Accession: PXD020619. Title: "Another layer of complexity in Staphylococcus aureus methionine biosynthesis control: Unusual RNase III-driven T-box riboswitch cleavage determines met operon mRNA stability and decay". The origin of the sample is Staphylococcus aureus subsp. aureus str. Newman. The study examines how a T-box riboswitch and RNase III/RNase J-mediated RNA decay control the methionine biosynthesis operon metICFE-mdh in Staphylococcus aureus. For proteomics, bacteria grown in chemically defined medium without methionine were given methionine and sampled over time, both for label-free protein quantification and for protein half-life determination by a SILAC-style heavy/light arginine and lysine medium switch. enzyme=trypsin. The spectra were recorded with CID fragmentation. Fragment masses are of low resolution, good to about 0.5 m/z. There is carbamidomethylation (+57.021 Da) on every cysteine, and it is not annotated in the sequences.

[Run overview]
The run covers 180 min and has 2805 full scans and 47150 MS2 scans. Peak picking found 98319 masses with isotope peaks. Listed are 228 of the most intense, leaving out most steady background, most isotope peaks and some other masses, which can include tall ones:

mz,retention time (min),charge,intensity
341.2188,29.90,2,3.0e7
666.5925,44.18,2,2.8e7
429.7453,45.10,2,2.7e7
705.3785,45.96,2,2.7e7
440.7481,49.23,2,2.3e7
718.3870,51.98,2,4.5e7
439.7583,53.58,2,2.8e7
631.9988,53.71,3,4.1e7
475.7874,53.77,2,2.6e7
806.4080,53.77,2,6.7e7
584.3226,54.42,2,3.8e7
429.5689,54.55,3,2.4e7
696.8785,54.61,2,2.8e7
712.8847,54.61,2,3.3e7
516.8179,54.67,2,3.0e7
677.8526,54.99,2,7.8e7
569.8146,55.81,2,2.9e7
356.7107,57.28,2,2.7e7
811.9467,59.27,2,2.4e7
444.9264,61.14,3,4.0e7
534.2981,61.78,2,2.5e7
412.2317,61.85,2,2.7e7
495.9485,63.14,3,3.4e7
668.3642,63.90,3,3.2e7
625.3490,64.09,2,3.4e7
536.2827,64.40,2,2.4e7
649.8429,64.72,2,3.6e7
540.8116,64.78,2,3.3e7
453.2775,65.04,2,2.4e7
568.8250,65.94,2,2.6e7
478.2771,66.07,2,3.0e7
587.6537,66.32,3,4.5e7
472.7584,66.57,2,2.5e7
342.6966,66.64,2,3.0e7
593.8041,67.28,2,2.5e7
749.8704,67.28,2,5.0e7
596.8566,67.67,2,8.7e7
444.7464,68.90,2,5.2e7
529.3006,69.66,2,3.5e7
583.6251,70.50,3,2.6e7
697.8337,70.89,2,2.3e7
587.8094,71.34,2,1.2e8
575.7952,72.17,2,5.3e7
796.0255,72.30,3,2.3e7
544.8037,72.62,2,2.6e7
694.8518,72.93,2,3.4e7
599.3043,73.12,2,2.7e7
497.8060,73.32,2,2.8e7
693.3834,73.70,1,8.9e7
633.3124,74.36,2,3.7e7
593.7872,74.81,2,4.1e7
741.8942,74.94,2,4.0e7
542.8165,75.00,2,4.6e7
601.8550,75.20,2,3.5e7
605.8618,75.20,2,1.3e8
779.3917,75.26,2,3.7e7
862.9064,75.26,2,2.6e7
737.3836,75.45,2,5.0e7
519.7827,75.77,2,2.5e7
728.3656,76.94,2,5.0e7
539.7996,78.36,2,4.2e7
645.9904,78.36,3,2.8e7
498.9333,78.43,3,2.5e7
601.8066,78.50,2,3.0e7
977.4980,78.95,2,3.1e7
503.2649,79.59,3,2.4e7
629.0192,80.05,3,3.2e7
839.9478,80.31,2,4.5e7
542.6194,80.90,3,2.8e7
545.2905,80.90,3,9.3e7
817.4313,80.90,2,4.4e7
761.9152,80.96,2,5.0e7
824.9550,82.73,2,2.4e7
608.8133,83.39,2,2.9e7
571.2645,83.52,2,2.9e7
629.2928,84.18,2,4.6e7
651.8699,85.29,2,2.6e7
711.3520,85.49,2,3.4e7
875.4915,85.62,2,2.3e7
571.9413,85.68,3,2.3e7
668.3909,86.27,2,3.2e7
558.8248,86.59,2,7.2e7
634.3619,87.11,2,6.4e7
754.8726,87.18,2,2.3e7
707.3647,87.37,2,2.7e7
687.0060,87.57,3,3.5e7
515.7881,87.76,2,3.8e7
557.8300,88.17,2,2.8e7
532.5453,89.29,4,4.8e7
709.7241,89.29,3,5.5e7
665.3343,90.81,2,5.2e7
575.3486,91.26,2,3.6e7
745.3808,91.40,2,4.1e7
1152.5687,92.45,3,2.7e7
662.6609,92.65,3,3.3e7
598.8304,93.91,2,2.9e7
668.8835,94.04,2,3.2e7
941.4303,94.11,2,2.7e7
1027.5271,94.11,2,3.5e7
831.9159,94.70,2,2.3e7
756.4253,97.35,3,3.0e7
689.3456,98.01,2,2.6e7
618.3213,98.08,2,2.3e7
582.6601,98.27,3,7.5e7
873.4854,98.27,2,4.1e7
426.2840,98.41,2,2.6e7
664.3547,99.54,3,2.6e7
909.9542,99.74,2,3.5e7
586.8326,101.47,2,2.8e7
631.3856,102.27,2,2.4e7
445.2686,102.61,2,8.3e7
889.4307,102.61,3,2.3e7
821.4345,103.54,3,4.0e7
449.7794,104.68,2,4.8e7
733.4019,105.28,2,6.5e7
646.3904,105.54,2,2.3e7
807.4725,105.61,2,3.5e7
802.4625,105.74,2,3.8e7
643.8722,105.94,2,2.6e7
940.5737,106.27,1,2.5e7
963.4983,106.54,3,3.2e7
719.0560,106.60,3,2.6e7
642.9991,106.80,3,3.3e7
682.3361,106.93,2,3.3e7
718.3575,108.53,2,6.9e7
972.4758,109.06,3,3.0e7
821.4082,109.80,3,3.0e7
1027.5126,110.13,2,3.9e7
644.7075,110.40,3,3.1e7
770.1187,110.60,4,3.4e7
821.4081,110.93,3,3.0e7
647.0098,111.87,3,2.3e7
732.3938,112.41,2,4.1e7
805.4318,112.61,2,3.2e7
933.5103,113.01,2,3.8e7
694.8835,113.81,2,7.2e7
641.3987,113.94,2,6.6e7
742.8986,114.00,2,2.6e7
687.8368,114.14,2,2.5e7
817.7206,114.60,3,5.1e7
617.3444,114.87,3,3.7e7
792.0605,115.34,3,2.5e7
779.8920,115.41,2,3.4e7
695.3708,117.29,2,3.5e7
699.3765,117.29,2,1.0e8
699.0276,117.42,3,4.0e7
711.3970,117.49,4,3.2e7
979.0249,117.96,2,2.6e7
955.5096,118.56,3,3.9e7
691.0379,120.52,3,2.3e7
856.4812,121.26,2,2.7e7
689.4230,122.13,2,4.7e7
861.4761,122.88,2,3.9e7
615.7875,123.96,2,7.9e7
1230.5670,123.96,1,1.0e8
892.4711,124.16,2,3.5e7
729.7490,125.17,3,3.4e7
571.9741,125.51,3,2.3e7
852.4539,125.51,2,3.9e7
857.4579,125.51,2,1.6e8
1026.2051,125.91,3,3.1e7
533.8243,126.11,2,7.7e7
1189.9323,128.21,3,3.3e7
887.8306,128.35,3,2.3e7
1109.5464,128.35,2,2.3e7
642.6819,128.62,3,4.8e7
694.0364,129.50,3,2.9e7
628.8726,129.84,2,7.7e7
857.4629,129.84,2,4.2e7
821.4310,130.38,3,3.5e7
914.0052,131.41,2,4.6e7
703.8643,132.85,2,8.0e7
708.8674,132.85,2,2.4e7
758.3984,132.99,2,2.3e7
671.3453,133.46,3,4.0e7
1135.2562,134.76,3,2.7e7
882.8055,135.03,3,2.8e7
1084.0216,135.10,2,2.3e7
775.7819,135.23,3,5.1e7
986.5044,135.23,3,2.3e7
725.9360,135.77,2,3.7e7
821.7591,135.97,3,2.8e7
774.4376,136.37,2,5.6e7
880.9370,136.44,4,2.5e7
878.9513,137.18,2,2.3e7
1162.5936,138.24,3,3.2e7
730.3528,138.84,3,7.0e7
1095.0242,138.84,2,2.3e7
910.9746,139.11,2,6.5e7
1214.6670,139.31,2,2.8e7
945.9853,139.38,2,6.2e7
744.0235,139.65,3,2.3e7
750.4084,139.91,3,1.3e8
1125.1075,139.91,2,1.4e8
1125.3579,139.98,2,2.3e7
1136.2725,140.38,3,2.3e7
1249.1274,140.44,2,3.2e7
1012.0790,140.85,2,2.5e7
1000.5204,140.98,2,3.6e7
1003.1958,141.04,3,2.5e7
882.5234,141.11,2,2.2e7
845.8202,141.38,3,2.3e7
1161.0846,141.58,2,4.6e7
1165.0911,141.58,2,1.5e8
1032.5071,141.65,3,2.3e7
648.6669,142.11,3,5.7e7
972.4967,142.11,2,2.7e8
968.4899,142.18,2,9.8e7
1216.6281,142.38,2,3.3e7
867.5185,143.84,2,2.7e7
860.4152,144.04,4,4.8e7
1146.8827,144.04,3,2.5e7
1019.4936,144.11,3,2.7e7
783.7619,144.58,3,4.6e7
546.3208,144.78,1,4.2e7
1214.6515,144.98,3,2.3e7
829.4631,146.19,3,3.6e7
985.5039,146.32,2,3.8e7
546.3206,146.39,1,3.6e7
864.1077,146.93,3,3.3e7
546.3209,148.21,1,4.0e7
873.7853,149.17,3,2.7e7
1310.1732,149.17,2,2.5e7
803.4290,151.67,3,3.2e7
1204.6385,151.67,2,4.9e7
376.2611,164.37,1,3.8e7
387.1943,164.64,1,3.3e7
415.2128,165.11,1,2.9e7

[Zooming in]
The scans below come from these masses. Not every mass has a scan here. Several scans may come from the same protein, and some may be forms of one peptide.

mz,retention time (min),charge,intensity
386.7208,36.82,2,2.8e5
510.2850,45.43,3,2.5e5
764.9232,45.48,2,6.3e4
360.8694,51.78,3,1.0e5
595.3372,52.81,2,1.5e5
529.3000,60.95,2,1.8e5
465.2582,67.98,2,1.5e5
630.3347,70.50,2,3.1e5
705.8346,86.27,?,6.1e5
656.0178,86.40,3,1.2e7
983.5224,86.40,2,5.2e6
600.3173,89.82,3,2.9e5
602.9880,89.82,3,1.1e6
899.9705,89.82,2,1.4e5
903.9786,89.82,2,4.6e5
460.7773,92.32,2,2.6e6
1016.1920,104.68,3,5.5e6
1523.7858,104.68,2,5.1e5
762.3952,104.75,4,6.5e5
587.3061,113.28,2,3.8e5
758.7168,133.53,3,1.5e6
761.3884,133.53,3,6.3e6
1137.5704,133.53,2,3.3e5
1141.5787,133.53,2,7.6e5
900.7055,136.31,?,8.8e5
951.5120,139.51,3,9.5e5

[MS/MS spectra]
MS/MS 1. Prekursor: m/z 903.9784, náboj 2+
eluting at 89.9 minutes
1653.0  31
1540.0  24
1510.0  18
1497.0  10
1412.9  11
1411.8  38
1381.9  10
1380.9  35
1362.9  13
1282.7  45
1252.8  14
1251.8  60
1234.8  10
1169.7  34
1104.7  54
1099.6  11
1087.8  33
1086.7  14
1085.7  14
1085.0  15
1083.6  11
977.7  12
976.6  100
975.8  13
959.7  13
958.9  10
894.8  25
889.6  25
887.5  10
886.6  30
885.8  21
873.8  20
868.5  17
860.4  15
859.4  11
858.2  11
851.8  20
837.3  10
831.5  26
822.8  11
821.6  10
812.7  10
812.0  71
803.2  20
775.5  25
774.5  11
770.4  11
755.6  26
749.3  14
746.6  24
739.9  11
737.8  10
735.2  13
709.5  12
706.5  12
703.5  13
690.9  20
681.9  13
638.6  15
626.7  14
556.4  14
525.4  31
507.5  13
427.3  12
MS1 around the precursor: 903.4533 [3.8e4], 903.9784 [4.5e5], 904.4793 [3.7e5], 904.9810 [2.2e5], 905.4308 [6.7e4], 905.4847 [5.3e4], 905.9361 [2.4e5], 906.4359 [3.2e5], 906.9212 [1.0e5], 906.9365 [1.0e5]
Matched peaks:
b4: 427.3
y4: 525.4
b5: 556.4
y10^2: 626.7
y5: 638.6
y11^2: 690.9
b6: 703.5
b12^2: 706.5
y12^2: 755.6
y6: 775.5
y13^2: 812.0
b7: 831.5
y14^2: 868.5
y7: 889.6
y8: 976.6
y8+i: 977.7
y9: 1104.7
b10: 1169.7
y10: 1251.8
y10+i: 1252.8
b11: 1282.7
y11: 1380.9
y11+i: 1381.9
b12: 1411.8
b12+i: 1412.9
y12: 1510.0
b14: 1653.0
Match: ALLEEFQSNHIEQLK[Label:13C(6)15N(2)], 0.99

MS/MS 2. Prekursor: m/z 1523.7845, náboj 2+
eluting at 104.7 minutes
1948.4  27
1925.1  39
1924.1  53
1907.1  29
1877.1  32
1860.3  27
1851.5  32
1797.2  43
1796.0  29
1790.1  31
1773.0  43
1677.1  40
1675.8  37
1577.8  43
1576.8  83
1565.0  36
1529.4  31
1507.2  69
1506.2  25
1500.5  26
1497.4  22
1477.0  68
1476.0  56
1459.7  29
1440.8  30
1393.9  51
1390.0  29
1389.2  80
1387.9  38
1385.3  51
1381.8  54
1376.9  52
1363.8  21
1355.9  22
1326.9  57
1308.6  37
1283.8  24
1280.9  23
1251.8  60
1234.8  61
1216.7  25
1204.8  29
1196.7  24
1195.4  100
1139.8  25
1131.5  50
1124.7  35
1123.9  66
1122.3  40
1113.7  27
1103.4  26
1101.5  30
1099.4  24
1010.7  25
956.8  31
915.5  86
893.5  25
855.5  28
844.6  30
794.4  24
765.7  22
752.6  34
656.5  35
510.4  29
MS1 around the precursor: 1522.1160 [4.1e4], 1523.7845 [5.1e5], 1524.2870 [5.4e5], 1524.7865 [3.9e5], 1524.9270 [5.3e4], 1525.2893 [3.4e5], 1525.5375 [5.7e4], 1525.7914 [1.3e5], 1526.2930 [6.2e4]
Matched peaks:
y4: 510.4
y6: 752.6
b8: 844.6
b9: 915.5
y8: 1010.7
b11: 1099.4
y9: 1123.9
y9+i: 1124.7
y22^2: 1195.4
b23^2: 1204.8
y10: 1251.8
y26^2: 1393.9
y12: 1476.0
y13: 1576.8
y13+i: 1577.8
y14: 1675.8
y15: 1790.1
b18: 1796.0
y16: 1877.1
b19-17: 1907.1
b19: 1924.1
b19+i: 1925.1
y17: 1948.4
Match: FIQGVIEGASPASNVTSHQLEELELNQK[Label:13C(6)15N(2)], 0.99

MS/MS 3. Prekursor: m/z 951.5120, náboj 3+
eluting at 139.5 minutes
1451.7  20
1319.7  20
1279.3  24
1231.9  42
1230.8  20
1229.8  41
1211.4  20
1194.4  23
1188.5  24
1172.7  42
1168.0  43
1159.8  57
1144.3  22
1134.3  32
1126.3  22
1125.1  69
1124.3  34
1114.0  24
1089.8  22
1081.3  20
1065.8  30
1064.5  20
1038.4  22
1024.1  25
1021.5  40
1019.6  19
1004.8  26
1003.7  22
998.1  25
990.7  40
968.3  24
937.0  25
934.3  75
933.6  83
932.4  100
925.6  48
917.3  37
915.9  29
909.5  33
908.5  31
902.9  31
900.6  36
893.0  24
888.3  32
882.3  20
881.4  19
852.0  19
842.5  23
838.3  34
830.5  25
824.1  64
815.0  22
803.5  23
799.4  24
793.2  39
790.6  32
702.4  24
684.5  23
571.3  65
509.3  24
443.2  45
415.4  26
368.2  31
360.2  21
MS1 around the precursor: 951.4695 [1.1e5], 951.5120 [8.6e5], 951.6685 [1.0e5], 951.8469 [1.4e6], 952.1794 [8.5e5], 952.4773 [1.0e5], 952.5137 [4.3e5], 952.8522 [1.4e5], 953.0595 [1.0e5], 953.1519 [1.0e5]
Matched peaks: -
Match: unidentified

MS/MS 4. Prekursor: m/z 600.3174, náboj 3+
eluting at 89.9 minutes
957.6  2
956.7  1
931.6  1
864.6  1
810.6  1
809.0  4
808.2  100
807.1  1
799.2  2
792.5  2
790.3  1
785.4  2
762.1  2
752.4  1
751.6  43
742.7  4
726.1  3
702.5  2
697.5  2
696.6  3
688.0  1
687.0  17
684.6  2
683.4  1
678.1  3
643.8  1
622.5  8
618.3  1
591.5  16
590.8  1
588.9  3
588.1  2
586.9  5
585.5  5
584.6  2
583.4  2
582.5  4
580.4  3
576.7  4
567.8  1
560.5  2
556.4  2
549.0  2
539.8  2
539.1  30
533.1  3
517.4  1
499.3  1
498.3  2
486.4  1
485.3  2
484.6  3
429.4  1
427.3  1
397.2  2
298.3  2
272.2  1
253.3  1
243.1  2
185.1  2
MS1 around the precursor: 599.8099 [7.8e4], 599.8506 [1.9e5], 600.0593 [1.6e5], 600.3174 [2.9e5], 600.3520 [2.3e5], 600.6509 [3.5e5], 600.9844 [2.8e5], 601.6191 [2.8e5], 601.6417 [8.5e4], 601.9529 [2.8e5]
Relative to scan 1, this peptide measures about 8.01 Da lighter. Shifted by that mass, divided by the ion's charge: that scan's y10^2 to 622.5, y11^2 to 687.0, y12^2 to 751.6, y13^2 to 808.2.
Matched peaks:
b3: 298.3
y13^3: 539.1
y9-18^2: 539.8
y9^2: 549.0
b10^2: 585.5
y10^2: 622.5
y11^2: 687.0
y12^2: 751.6
y13^2: 808.2
Match: ALLEEFQSNHIEQLK, 0.99

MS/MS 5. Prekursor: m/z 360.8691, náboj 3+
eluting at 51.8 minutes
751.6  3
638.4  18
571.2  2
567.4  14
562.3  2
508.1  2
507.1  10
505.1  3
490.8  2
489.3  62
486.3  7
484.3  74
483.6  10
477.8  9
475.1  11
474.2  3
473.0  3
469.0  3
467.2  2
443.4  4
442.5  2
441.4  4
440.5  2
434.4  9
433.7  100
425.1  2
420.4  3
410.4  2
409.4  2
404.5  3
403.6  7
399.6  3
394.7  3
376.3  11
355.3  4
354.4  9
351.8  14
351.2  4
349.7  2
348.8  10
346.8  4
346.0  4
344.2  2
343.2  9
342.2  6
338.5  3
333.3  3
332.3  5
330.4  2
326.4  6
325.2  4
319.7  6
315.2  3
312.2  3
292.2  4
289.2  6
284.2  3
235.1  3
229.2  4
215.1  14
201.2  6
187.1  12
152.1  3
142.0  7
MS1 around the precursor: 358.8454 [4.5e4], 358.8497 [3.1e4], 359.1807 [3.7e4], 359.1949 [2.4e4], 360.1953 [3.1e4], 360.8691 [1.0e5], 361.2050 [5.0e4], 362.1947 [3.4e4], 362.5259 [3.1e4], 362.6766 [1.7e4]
Matched peaks:
a2: 187.1
b2: 215.1
b3: 330.4
y7^2: 376.3
y8^2: 433.7
b4: 443.4
y9^2: 484.3
y5: 567.4
b6: 571.2
y6: 638.4
y7: 751.6
Match: LTDIAGFHAK[Label:13C(6)15N(2)], 0.99

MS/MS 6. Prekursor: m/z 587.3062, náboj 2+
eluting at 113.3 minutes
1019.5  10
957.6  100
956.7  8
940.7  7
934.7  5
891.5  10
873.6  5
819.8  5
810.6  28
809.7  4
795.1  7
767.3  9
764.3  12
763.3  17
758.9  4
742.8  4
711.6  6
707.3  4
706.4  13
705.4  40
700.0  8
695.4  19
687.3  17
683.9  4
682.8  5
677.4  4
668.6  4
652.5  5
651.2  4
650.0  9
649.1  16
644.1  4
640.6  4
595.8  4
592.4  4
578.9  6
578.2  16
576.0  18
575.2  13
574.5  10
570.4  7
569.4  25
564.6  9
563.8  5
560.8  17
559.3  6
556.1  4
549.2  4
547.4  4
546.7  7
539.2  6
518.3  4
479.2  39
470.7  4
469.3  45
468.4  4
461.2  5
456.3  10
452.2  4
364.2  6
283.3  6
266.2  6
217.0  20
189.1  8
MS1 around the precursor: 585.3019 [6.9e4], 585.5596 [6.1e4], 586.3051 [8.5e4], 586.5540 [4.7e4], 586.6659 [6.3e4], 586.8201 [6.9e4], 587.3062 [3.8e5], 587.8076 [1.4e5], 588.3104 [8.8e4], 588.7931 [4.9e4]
Matched peaks:
a2: 189.1
b2: 217.0
y2-17: 266.2
y2: 283.3
b3: 364.2
y3-17: 452.2
b4-18: 461.2
y3: 469.3
b4: 479.2
precursor-18^2: 578.2
b5: 592.4
y5: 695.4
b6: 705.4
b6+i: 706.4
y6: 810.6
b7: 891.5
y7: 957.6
b8: 1019.5
Match: SEFDLLWQK[Label:13C(6)15N(2)], 0.99

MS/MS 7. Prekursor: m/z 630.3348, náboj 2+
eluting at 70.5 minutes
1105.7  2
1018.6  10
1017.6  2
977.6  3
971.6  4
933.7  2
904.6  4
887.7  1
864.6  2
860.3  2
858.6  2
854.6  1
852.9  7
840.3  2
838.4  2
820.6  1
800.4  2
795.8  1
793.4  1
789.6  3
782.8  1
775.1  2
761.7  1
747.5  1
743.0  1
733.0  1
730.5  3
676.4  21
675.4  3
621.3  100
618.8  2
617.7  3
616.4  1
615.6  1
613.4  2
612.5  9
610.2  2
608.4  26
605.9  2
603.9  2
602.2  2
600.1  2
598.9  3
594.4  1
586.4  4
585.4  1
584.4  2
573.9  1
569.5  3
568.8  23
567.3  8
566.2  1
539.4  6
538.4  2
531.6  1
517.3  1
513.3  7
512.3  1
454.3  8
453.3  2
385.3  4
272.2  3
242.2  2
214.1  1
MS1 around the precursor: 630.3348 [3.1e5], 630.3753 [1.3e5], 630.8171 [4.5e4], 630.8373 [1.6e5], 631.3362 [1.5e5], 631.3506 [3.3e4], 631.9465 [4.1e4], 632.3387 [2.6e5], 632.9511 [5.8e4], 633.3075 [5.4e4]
Matched peaks:
b2: 242.2
y2: 272.2
y3: 385.3
b4-17: 454.3
y4: 513.3
b5-17: 567.3
b5: 584.4
precursor-18^2: 621.3
y5: 676.4
b6-17: 730.5
y6: 789.6
y7: 904.6
b8-17: 971.6
y8: 1018.6
Match: QINDIYQISR[Label:13C(6)15N(4)], 0.99

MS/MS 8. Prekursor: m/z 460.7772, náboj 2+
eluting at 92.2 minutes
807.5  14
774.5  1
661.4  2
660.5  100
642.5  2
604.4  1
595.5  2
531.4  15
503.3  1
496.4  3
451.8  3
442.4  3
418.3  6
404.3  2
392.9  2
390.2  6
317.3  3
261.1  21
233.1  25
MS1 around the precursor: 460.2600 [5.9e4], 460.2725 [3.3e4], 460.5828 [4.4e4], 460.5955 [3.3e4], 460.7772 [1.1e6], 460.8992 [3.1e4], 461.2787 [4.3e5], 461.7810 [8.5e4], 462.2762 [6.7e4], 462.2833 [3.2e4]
Matched peaks:
a2: 233.1
b2: 261.1
y3: 317.3
b3: 390.2
y7^2: 404.3
y4: 418.3
precursor-18^2: 451.8
b4: 503.3
y5: 531.4
b5: 604.4
y6-18: 642.5
y6: 660.5
b6: 661.4
b7: 774.5
y7: 807.5
Match: LFEITGLK, 0.99

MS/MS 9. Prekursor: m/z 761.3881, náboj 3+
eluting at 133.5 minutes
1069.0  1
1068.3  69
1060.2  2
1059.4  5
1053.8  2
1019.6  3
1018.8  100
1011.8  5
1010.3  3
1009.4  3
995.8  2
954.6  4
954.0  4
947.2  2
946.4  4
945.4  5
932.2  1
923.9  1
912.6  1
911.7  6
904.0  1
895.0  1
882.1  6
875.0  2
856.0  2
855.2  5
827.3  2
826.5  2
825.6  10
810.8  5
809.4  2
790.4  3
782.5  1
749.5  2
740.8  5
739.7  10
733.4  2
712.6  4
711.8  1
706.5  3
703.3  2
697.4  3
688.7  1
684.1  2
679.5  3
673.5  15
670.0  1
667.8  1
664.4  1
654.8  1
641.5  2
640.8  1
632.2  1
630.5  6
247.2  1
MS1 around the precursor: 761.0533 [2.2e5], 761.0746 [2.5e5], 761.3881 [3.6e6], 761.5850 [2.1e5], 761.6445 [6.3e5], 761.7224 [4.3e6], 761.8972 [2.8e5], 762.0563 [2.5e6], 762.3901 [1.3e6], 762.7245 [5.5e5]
Matched peaks:
b18-18^3: 673.5
b14^2: 810.8
b17^2: 954.0
y18^2: 1011.8
b18^2: 1018.8
b19^2: 1068.3
Match: LFEITGLK[Label:13C(6)15N(2)]DLMHVNEGTEVE, 0.70; else another sequence or form, 0.30

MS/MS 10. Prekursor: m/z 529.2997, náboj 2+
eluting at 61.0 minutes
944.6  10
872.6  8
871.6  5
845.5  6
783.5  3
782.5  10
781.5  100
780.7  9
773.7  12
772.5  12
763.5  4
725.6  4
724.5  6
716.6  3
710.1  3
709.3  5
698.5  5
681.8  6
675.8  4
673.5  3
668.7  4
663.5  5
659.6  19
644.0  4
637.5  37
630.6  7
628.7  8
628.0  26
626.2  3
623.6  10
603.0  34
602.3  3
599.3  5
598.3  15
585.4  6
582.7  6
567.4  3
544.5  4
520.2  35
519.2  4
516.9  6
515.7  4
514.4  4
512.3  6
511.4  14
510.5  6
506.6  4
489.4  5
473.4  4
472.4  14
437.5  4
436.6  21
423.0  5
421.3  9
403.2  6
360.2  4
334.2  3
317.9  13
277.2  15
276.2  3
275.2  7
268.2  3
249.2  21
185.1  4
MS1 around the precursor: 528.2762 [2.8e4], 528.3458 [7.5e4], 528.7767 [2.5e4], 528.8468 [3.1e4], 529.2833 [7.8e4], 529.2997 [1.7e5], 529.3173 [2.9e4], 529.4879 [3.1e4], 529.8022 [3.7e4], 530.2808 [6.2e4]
Matched peaks:
y1: 185.1
a2: 249.2
b2: 277.2
b3: 334.2
b4-18: 403.2
b4: 421.3
precursor-18^2: 520.2
y5: 637.5
y6: 724.5
y7-18: 763.5
y7: 781.5
y7+i: 782.5
y8: 944.6
Match: IYGSPIIER[Label:13C(6)15N(4)], 0.99

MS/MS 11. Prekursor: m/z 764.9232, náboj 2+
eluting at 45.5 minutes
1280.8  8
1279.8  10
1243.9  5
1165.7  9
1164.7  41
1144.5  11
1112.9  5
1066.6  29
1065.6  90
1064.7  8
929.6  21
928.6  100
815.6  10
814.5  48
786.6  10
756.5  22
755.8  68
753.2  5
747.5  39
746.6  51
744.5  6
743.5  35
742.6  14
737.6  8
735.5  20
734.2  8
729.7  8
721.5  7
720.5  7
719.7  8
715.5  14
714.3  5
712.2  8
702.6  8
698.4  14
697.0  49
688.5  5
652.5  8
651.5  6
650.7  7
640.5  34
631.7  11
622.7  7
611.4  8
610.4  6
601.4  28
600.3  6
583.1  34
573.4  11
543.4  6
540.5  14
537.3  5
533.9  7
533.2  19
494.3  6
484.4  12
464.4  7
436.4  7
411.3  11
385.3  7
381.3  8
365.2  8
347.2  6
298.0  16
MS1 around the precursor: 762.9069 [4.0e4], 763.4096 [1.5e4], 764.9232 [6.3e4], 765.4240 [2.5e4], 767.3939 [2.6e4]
Matched peaks:
b3-18: 347.2
b3: 365.2
y3: 385.3
a4: 436.4
b4: 464.4
y4: 484.4
y9^2: 533.2
a5: 573.4
y10^2: 583.1
b5: 601.4
y11^2: 640.5
y12^2: 697.0
b6-17: 698.4
b6: 715.5
y6: 743.5
y6+i: 744.5
precursor-18^2: 755.8
b7: 786.6
y7: 814.5
y7+i: 815.6
y8: 928.6
y8+i: 929.6
y9: 1065.6
y9+i: 1066.6
y10: 1164.7
y10+i: 1165.7
b11: 1243.9
y11: 1279.8
y11+i: 1280.8
Match: K[Label:13C(6)15N(2)]LDVHNACVVVTR[Label:13C(6)15N(4)], 0.99

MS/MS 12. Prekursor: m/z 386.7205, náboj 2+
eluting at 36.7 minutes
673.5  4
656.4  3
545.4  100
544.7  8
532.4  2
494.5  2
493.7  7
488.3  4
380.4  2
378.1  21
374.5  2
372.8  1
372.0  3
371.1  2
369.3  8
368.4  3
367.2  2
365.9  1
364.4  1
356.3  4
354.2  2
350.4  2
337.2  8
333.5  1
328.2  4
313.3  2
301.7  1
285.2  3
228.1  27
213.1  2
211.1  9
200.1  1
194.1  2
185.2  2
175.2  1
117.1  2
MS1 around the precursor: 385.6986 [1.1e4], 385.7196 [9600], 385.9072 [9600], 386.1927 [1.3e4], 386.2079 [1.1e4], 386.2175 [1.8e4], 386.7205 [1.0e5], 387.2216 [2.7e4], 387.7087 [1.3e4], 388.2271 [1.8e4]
Matched peaks:
y1: 185.2
b2-17: 211.1
b2: 228.1
b3: 285.2
y6^2: 337.2
a4: 356.3
precursor-18^2: 378.1
y4: 488.3
y5: 545.4
y6-17: 656.4
y6: 673.5
Match: VQGVGFR[Label:13C(6)15N(4)], 0.98

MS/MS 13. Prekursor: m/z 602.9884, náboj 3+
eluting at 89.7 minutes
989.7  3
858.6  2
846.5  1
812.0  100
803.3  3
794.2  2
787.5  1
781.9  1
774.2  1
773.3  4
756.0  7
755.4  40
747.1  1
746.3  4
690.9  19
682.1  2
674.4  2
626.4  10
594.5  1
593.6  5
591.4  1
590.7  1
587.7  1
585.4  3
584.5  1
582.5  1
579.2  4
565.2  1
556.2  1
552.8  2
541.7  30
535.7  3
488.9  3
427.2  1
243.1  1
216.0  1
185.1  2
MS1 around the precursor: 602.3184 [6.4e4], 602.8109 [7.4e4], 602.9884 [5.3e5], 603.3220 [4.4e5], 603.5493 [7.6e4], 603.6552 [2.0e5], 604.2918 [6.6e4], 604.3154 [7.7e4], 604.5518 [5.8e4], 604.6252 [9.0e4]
Same neutral mass as scan 1, at another charge and at about the same time. Shared peaks include that scan's y10^2, y11^2, y12^2 and y13^2.
Matched peaks:
b2: 185.1
y8^2: 488.9
y13^3: 541.7
y9^2: 552.8
b10^2: 585.4
y10^2: 626.4
y11^2: 690.9
y12-18^2: 746.3
y12^2: 755.4
y13^2: 812.0
Match: ALLEEFQSNHIEQLK[Label:13C(6)15N(2)], 0.99

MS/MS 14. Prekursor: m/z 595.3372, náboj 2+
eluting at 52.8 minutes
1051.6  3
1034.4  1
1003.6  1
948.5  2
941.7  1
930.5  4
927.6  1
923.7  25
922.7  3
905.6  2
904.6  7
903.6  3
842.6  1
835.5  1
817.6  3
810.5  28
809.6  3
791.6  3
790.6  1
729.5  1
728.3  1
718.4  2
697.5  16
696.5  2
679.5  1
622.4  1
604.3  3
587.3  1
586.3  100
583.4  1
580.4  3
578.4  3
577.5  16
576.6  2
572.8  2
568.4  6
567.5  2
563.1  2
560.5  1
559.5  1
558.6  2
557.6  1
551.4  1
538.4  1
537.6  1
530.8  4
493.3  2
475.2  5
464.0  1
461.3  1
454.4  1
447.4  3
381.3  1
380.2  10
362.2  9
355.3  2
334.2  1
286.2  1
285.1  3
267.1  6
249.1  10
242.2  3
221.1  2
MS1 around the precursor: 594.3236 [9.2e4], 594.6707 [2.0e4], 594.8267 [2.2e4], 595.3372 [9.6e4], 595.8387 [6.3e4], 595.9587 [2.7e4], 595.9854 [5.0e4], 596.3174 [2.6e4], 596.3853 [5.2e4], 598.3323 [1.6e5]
Matched peaks:
y2: 242.2
b2-18: 249.1
b2: 267.1
b3-18: 362.2
b3: 380.2
b3+i: 381.3
b4-18: 475.2
y9^2: 530.8
y5: 568.4
precursor-18^2: 586.3
b5-18: 604.3
y6: 697.5
b6-18: 718.4
y7: 810.5
b7-18: 817.6
y8: 923.7
b8-18: 930.5
b8: 948.5
Match: EHIIENVISK[Label:13C(6)15N(2)], 0.99

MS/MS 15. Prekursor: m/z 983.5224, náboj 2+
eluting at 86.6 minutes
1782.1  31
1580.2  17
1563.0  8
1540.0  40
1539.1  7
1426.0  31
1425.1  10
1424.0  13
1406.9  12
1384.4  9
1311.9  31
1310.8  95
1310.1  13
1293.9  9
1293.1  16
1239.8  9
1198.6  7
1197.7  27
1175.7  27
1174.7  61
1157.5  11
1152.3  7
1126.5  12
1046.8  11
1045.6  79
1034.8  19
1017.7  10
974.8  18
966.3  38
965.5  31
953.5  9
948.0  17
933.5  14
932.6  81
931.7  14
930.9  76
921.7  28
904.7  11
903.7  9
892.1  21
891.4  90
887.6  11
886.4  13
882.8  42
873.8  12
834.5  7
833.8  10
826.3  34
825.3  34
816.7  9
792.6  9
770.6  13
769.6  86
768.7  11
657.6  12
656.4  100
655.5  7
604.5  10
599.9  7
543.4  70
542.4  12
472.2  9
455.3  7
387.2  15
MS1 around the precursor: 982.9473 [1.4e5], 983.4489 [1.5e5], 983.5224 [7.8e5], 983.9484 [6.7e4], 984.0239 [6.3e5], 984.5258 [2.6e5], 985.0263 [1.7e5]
Matched peaks:
y3: 387.2
y5: 543.4
y6 or b6: 656.4
y7: 769.6
y7+i: 770.6
b7: 792.6
y15^2 or b16^2: 891.4
b8-18: 903.7
b8-17: 904.7
b8: 921.7
y8: 932.6
y8+i: 933.5
y16^2: 948.0
precursor-18^2: 974.8
b9-17: 1017.7
b9: 1034.8
y9: 1045.6
y9+i: 1046.8
y10: 1174.7
y10+i: 1175.7
b10: 1197.7
b10+i: 1198.6
y11 or b11: 1310.8
b12-17: 1406.9
b12: 1424.0
b12+i: 1425.1
y12: 1426.0
y13: 1540.0
b14-17: 1563.0
b14: 1580.2
y15: 1782.1
Match: ALNQNDK[Label:13C(6)15N(2)]ELYILGVSDR[Label:13C(6)15N(4)], 0.99

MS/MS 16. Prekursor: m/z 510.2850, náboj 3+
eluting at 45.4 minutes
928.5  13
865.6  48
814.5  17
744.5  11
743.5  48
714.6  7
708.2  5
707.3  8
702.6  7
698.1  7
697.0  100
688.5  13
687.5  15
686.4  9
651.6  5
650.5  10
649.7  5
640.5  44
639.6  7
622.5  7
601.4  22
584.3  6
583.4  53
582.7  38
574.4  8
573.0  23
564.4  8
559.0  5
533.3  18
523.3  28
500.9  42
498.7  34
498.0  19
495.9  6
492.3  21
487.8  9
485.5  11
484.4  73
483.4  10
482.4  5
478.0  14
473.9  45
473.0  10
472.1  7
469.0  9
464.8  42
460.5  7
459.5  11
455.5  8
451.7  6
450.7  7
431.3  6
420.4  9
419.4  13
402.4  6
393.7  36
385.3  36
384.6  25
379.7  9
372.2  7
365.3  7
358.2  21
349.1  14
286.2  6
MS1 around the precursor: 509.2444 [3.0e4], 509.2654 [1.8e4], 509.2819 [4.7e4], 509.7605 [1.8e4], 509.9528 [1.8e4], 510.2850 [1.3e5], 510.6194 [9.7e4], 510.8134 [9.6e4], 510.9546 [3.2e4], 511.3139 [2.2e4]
The same neutral mass as scan 11, in a different charge state and at about the same time. Recurring here: scan 11's y4, y6, y7, y8, y9^2, y10^2, y11^2 and y12^2.
Matched peaks:
y2: 286.2
b6^2: 358.2
b3: 365.3
y6^2: 372.2
y3: 385.3
b7^2: 393.7
y8^2: 464.8
b8^2: 473.9
y4: 484.4
y4+i: 485.5
b9^2: 523.3
y9^2: 533.3
b10^2: 573.0
y10^2: 582.7
y5: 583.4
b5: 601.4
b11^2: 622.5
y11^2: 640.5
y12^2: 697.0
y6: 743.5
y6+i: 744.5
y7: 814.5
y8: 928.5
Match: K[Label:13C(6)15N(2)]LDVHNACVVVTR[Label:13C(6)15N(4)], 0.99

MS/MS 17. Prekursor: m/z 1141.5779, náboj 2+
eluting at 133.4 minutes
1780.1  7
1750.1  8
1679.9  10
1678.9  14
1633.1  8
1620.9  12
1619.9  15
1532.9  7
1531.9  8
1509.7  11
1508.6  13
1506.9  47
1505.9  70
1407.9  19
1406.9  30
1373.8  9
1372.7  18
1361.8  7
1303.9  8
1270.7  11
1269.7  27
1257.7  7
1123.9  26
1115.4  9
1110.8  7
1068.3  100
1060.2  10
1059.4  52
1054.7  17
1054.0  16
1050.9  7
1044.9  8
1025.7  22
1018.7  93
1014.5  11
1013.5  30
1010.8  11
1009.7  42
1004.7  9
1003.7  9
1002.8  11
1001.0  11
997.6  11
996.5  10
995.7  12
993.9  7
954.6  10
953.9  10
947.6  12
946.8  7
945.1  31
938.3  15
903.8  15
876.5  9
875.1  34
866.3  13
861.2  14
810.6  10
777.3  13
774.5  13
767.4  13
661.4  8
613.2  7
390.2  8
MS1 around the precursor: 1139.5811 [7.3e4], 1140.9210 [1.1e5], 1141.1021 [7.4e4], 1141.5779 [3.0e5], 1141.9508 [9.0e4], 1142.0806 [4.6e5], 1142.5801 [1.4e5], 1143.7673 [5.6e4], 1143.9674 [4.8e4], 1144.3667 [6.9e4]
Relative to scan 8, the neutral mass is about 1361.60 Da heavier. The peaks in common include scan 8's b3, b6 and b7. Shifted by that mass: scan 8's y3 to 1678.9 (y15 here), y4 to 1780.1 (y16 here).
Matched peaks:
b3: 390.2
b6: 661.4
b7: 774.5
y7: 777.3
b14^2: 810.6
b15^2: 875.1
y8: 876.5
y17-18^2: 938.3
b17-18^2: 945.1
a9: 997.6
b18-18^2: 1009.7
y9: 1013.5
y9+i: 1014.5
b18^2: 1018.7
b9: 1025.7
b19^2: 1068.3
a10: 1110.8
y11: 1257.7
b11: 1269.7
b11+i: 1270.7
y12: 1372.7
y12+i: 1373.8
b12: 1406.9
b12+i: 1407.9
b13: 1505.9
b13+i: 1506.9
b14: 1619.9
b14+i: 1620.9
y15: 1678.9
y15+i: 1679.9
y16: 1780.1
Match: LFEITGLK[Label:13C(6)15N(2)]DLMHVNEGTEVE, 0.99

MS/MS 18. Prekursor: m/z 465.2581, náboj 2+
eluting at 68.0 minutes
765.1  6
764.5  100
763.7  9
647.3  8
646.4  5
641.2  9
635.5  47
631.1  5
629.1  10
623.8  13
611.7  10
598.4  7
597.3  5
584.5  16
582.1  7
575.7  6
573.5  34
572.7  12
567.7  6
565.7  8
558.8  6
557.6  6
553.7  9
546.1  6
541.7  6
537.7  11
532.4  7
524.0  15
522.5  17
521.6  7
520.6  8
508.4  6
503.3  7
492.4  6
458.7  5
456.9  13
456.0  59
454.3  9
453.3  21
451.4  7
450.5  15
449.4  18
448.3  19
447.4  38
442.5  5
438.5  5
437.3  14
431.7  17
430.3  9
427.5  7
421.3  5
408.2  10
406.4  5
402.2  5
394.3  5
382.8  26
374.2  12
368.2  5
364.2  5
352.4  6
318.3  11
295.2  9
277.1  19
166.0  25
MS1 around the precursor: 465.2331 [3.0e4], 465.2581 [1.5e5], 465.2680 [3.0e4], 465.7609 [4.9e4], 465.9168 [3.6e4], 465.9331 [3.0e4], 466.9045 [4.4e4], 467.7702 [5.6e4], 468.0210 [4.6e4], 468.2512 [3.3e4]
Matched peaks:
y1: 166.0
b2-18 or y2-18: 277.1
y2 or b2: 295.2
y3 or b3: 408.2
precursor-18^2: 456.0
b4 or y4: 522.5
y5: 635.5
y6: 763.7
b6: 764.5
Match: R[Label:13C(6)15N(4)]QLNIEF, 0.90

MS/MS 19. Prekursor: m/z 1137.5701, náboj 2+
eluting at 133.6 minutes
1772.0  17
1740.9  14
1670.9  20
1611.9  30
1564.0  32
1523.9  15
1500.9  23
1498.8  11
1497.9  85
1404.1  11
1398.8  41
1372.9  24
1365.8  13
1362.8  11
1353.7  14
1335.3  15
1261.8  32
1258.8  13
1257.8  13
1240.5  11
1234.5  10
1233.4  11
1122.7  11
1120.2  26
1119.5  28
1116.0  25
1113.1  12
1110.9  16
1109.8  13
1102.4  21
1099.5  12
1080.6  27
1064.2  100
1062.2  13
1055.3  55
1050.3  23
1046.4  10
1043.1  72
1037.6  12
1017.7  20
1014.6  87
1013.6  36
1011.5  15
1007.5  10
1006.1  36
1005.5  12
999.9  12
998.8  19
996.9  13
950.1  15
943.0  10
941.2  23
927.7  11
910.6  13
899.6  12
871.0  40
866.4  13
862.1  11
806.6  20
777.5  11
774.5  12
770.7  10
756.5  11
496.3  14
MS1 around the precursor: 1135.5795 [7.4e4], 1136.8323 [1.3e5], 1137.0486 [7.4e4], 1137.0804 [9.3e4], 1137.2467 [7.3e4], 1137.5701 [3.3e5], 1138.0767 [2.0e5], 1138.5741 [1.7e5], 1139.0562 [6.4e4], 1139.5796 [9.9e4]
Against scan 17, the neutral mass is about 8.02 Da lighter. Recurring here: scan 17's b7, y7, y9 and y11. Moved by the same mass: that scan's b9 to 1017.7, b11 to 1261.8, b12 to 1398.8, b13 to 1497.9, b14 to 1611.9.
Matched peaks:
b7-18: 756.5
b7: 774.5
y7: 777.5
b14^2: 806.6
b15^2: 871.0
b16^2: 899.6
y17^2: 943.0
b17^2: 950.1
y18^2: 1007.5
y9: 1013.6
b18^2: 1014.6
b9: 1017.7
b19^2: 1064.2
y11: 1257.8
b11: 1261.8
b12: 1398.8
b13: 1497.9
b13+i: 1498.8
y13: 1500.9
b14: 1611.9
y15: 1670.9
b15: 1740.9
y16: 1772.0
Match: LFEITGLKDLMHVNEGTEVE, 0.99

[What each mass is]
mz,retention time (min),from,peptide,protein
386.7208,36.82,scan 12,VQGVGFR[Label:13C(6)15N(4)],acyP
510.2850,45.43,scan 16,K[Label:13C(6)15N(2)]LDVHNACVVVTR[Label:13C(6)15N(4)],Uncharacterized protein (A0A0H3KF48)
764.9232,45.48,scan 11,K[Label:13C(6)15N(2)]LDVHNACVVVTR[Label:13C(6)15N(4)],Uncharacterized protein (A0A0H3KF48)
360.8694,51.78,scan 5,LTDIAGFHAK[Label:13C(6)15N(2)],Uncharacterized protein (A0A0H3KIS6)
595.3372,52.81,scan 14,EHIIENVISK[Label:13C(6)15N(2)],Uncharacterized protein (A0A0H3KF48)
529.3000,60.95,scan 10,IYGSPIIER[Label:13C(6)15N(4)],Uncharacterized protein (A0A0H3KIS6)
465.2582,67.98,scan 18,R[Label:13C(6)15N(4)]QLNIEF,aroC
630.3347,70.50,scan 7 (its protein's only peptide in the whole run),QINDIYQISR[Label:13C(6)15N(4)],Uncharacterized protein (A0A0H3K8L2) (rests on one peptide)
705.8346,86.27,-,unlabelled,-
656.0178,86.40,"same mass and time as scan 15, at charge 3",ALNQNDK[Label:13C(6)15N(2)]ELYILGVSDR[Label:13C(6)15N(4)],rsbV
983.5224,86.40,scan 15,ALNQNDK[Label:13C(6)15N(2)]ELYILGVSDR[Label:13C(6)15N(4)],rsbV
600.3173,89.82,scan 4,ALLEEFQSNHIEQLK,aroC
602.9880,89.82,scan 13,ALLEEFQSNHIEQLK[Label:13C(6)15N(2)],aroC
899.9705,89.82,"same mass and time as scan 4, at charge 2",ALLEEFQSNHIEQLK,aroC
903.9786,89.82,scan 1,ALLEEFQSNHIEQLK[Label:13C(6)15N(2)],aroC
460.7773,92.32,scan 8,LFEITGLK,rsbV
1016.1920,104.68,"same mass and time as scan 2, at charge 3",FIQGVIEGASPASNVTSHQLEELELNQK[Label:13C(6)15N(2)],acyP
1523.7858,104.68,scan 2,FIQGVIEGASPASNVTSHQLEELELNQK[Label:13C(6)15N(2)],acyP
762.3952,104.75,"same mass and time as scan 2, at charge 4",FIQGVIEGASPASNVTSHQLEELELNQK[Label:13C(6)15N(2)],acyP
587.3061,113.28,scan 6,SEFDLLWQK[Label:13C(6)15N(2)],Uncharacterized protein (A0A0H3KIS6)
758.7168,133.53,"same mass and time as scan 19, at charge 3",LFEITGLKDLMHVNEGTEVE,rsbV
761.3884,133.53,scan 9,LFEITGLK[Label:13C(6)15N(2)]DLMHVNEGTEVE (uncertain),"rsbV, if the peptide is right"
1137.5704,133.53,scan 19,LFEITGLKDLMHVNEGTEVE,rsbV
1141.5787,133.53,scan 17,LFEITGLK[Label:13C(6)15N(2)]DLMHVNEGTEVE,rsbV
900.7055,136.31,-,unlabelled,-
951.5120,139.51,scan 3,unlabelled,-

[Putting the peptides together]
- Scans 1, 4, 13 and 18: 2 peptides of Chorismate synthase (aroC, A6QH17). These scans cover residues 361-375 and 382-388 of its 388 residues.
- Scans 2 and 12: 2 peptides of Acylphosphatase (acyP, A6QGV5). These scans cover residues 12-18 and 55-82 of its 89 residues.
- Scans 5, 6 and 10: 3 peptides of Uncharacterized protein (NWMN_2386, A0A0H3KIS6). These scans cover residues 112-121, 169-177 and 750-758 of its 953 residues.
- Scans 8, 15, 17 and 19: 3 peptides of Anti-sigma-B factor antagonist (rsbV, P66837). These scans cover residues 69-85 and 89-108 of its 108 residues. Scan 9 may belong here too.
- Scans 11, 14 and 16: 2 peptides of Uncharacterized protein (NWMN_0717, A0A0H3KF48). These scans cover residues 11-20 and 88-100 of its 213 residues.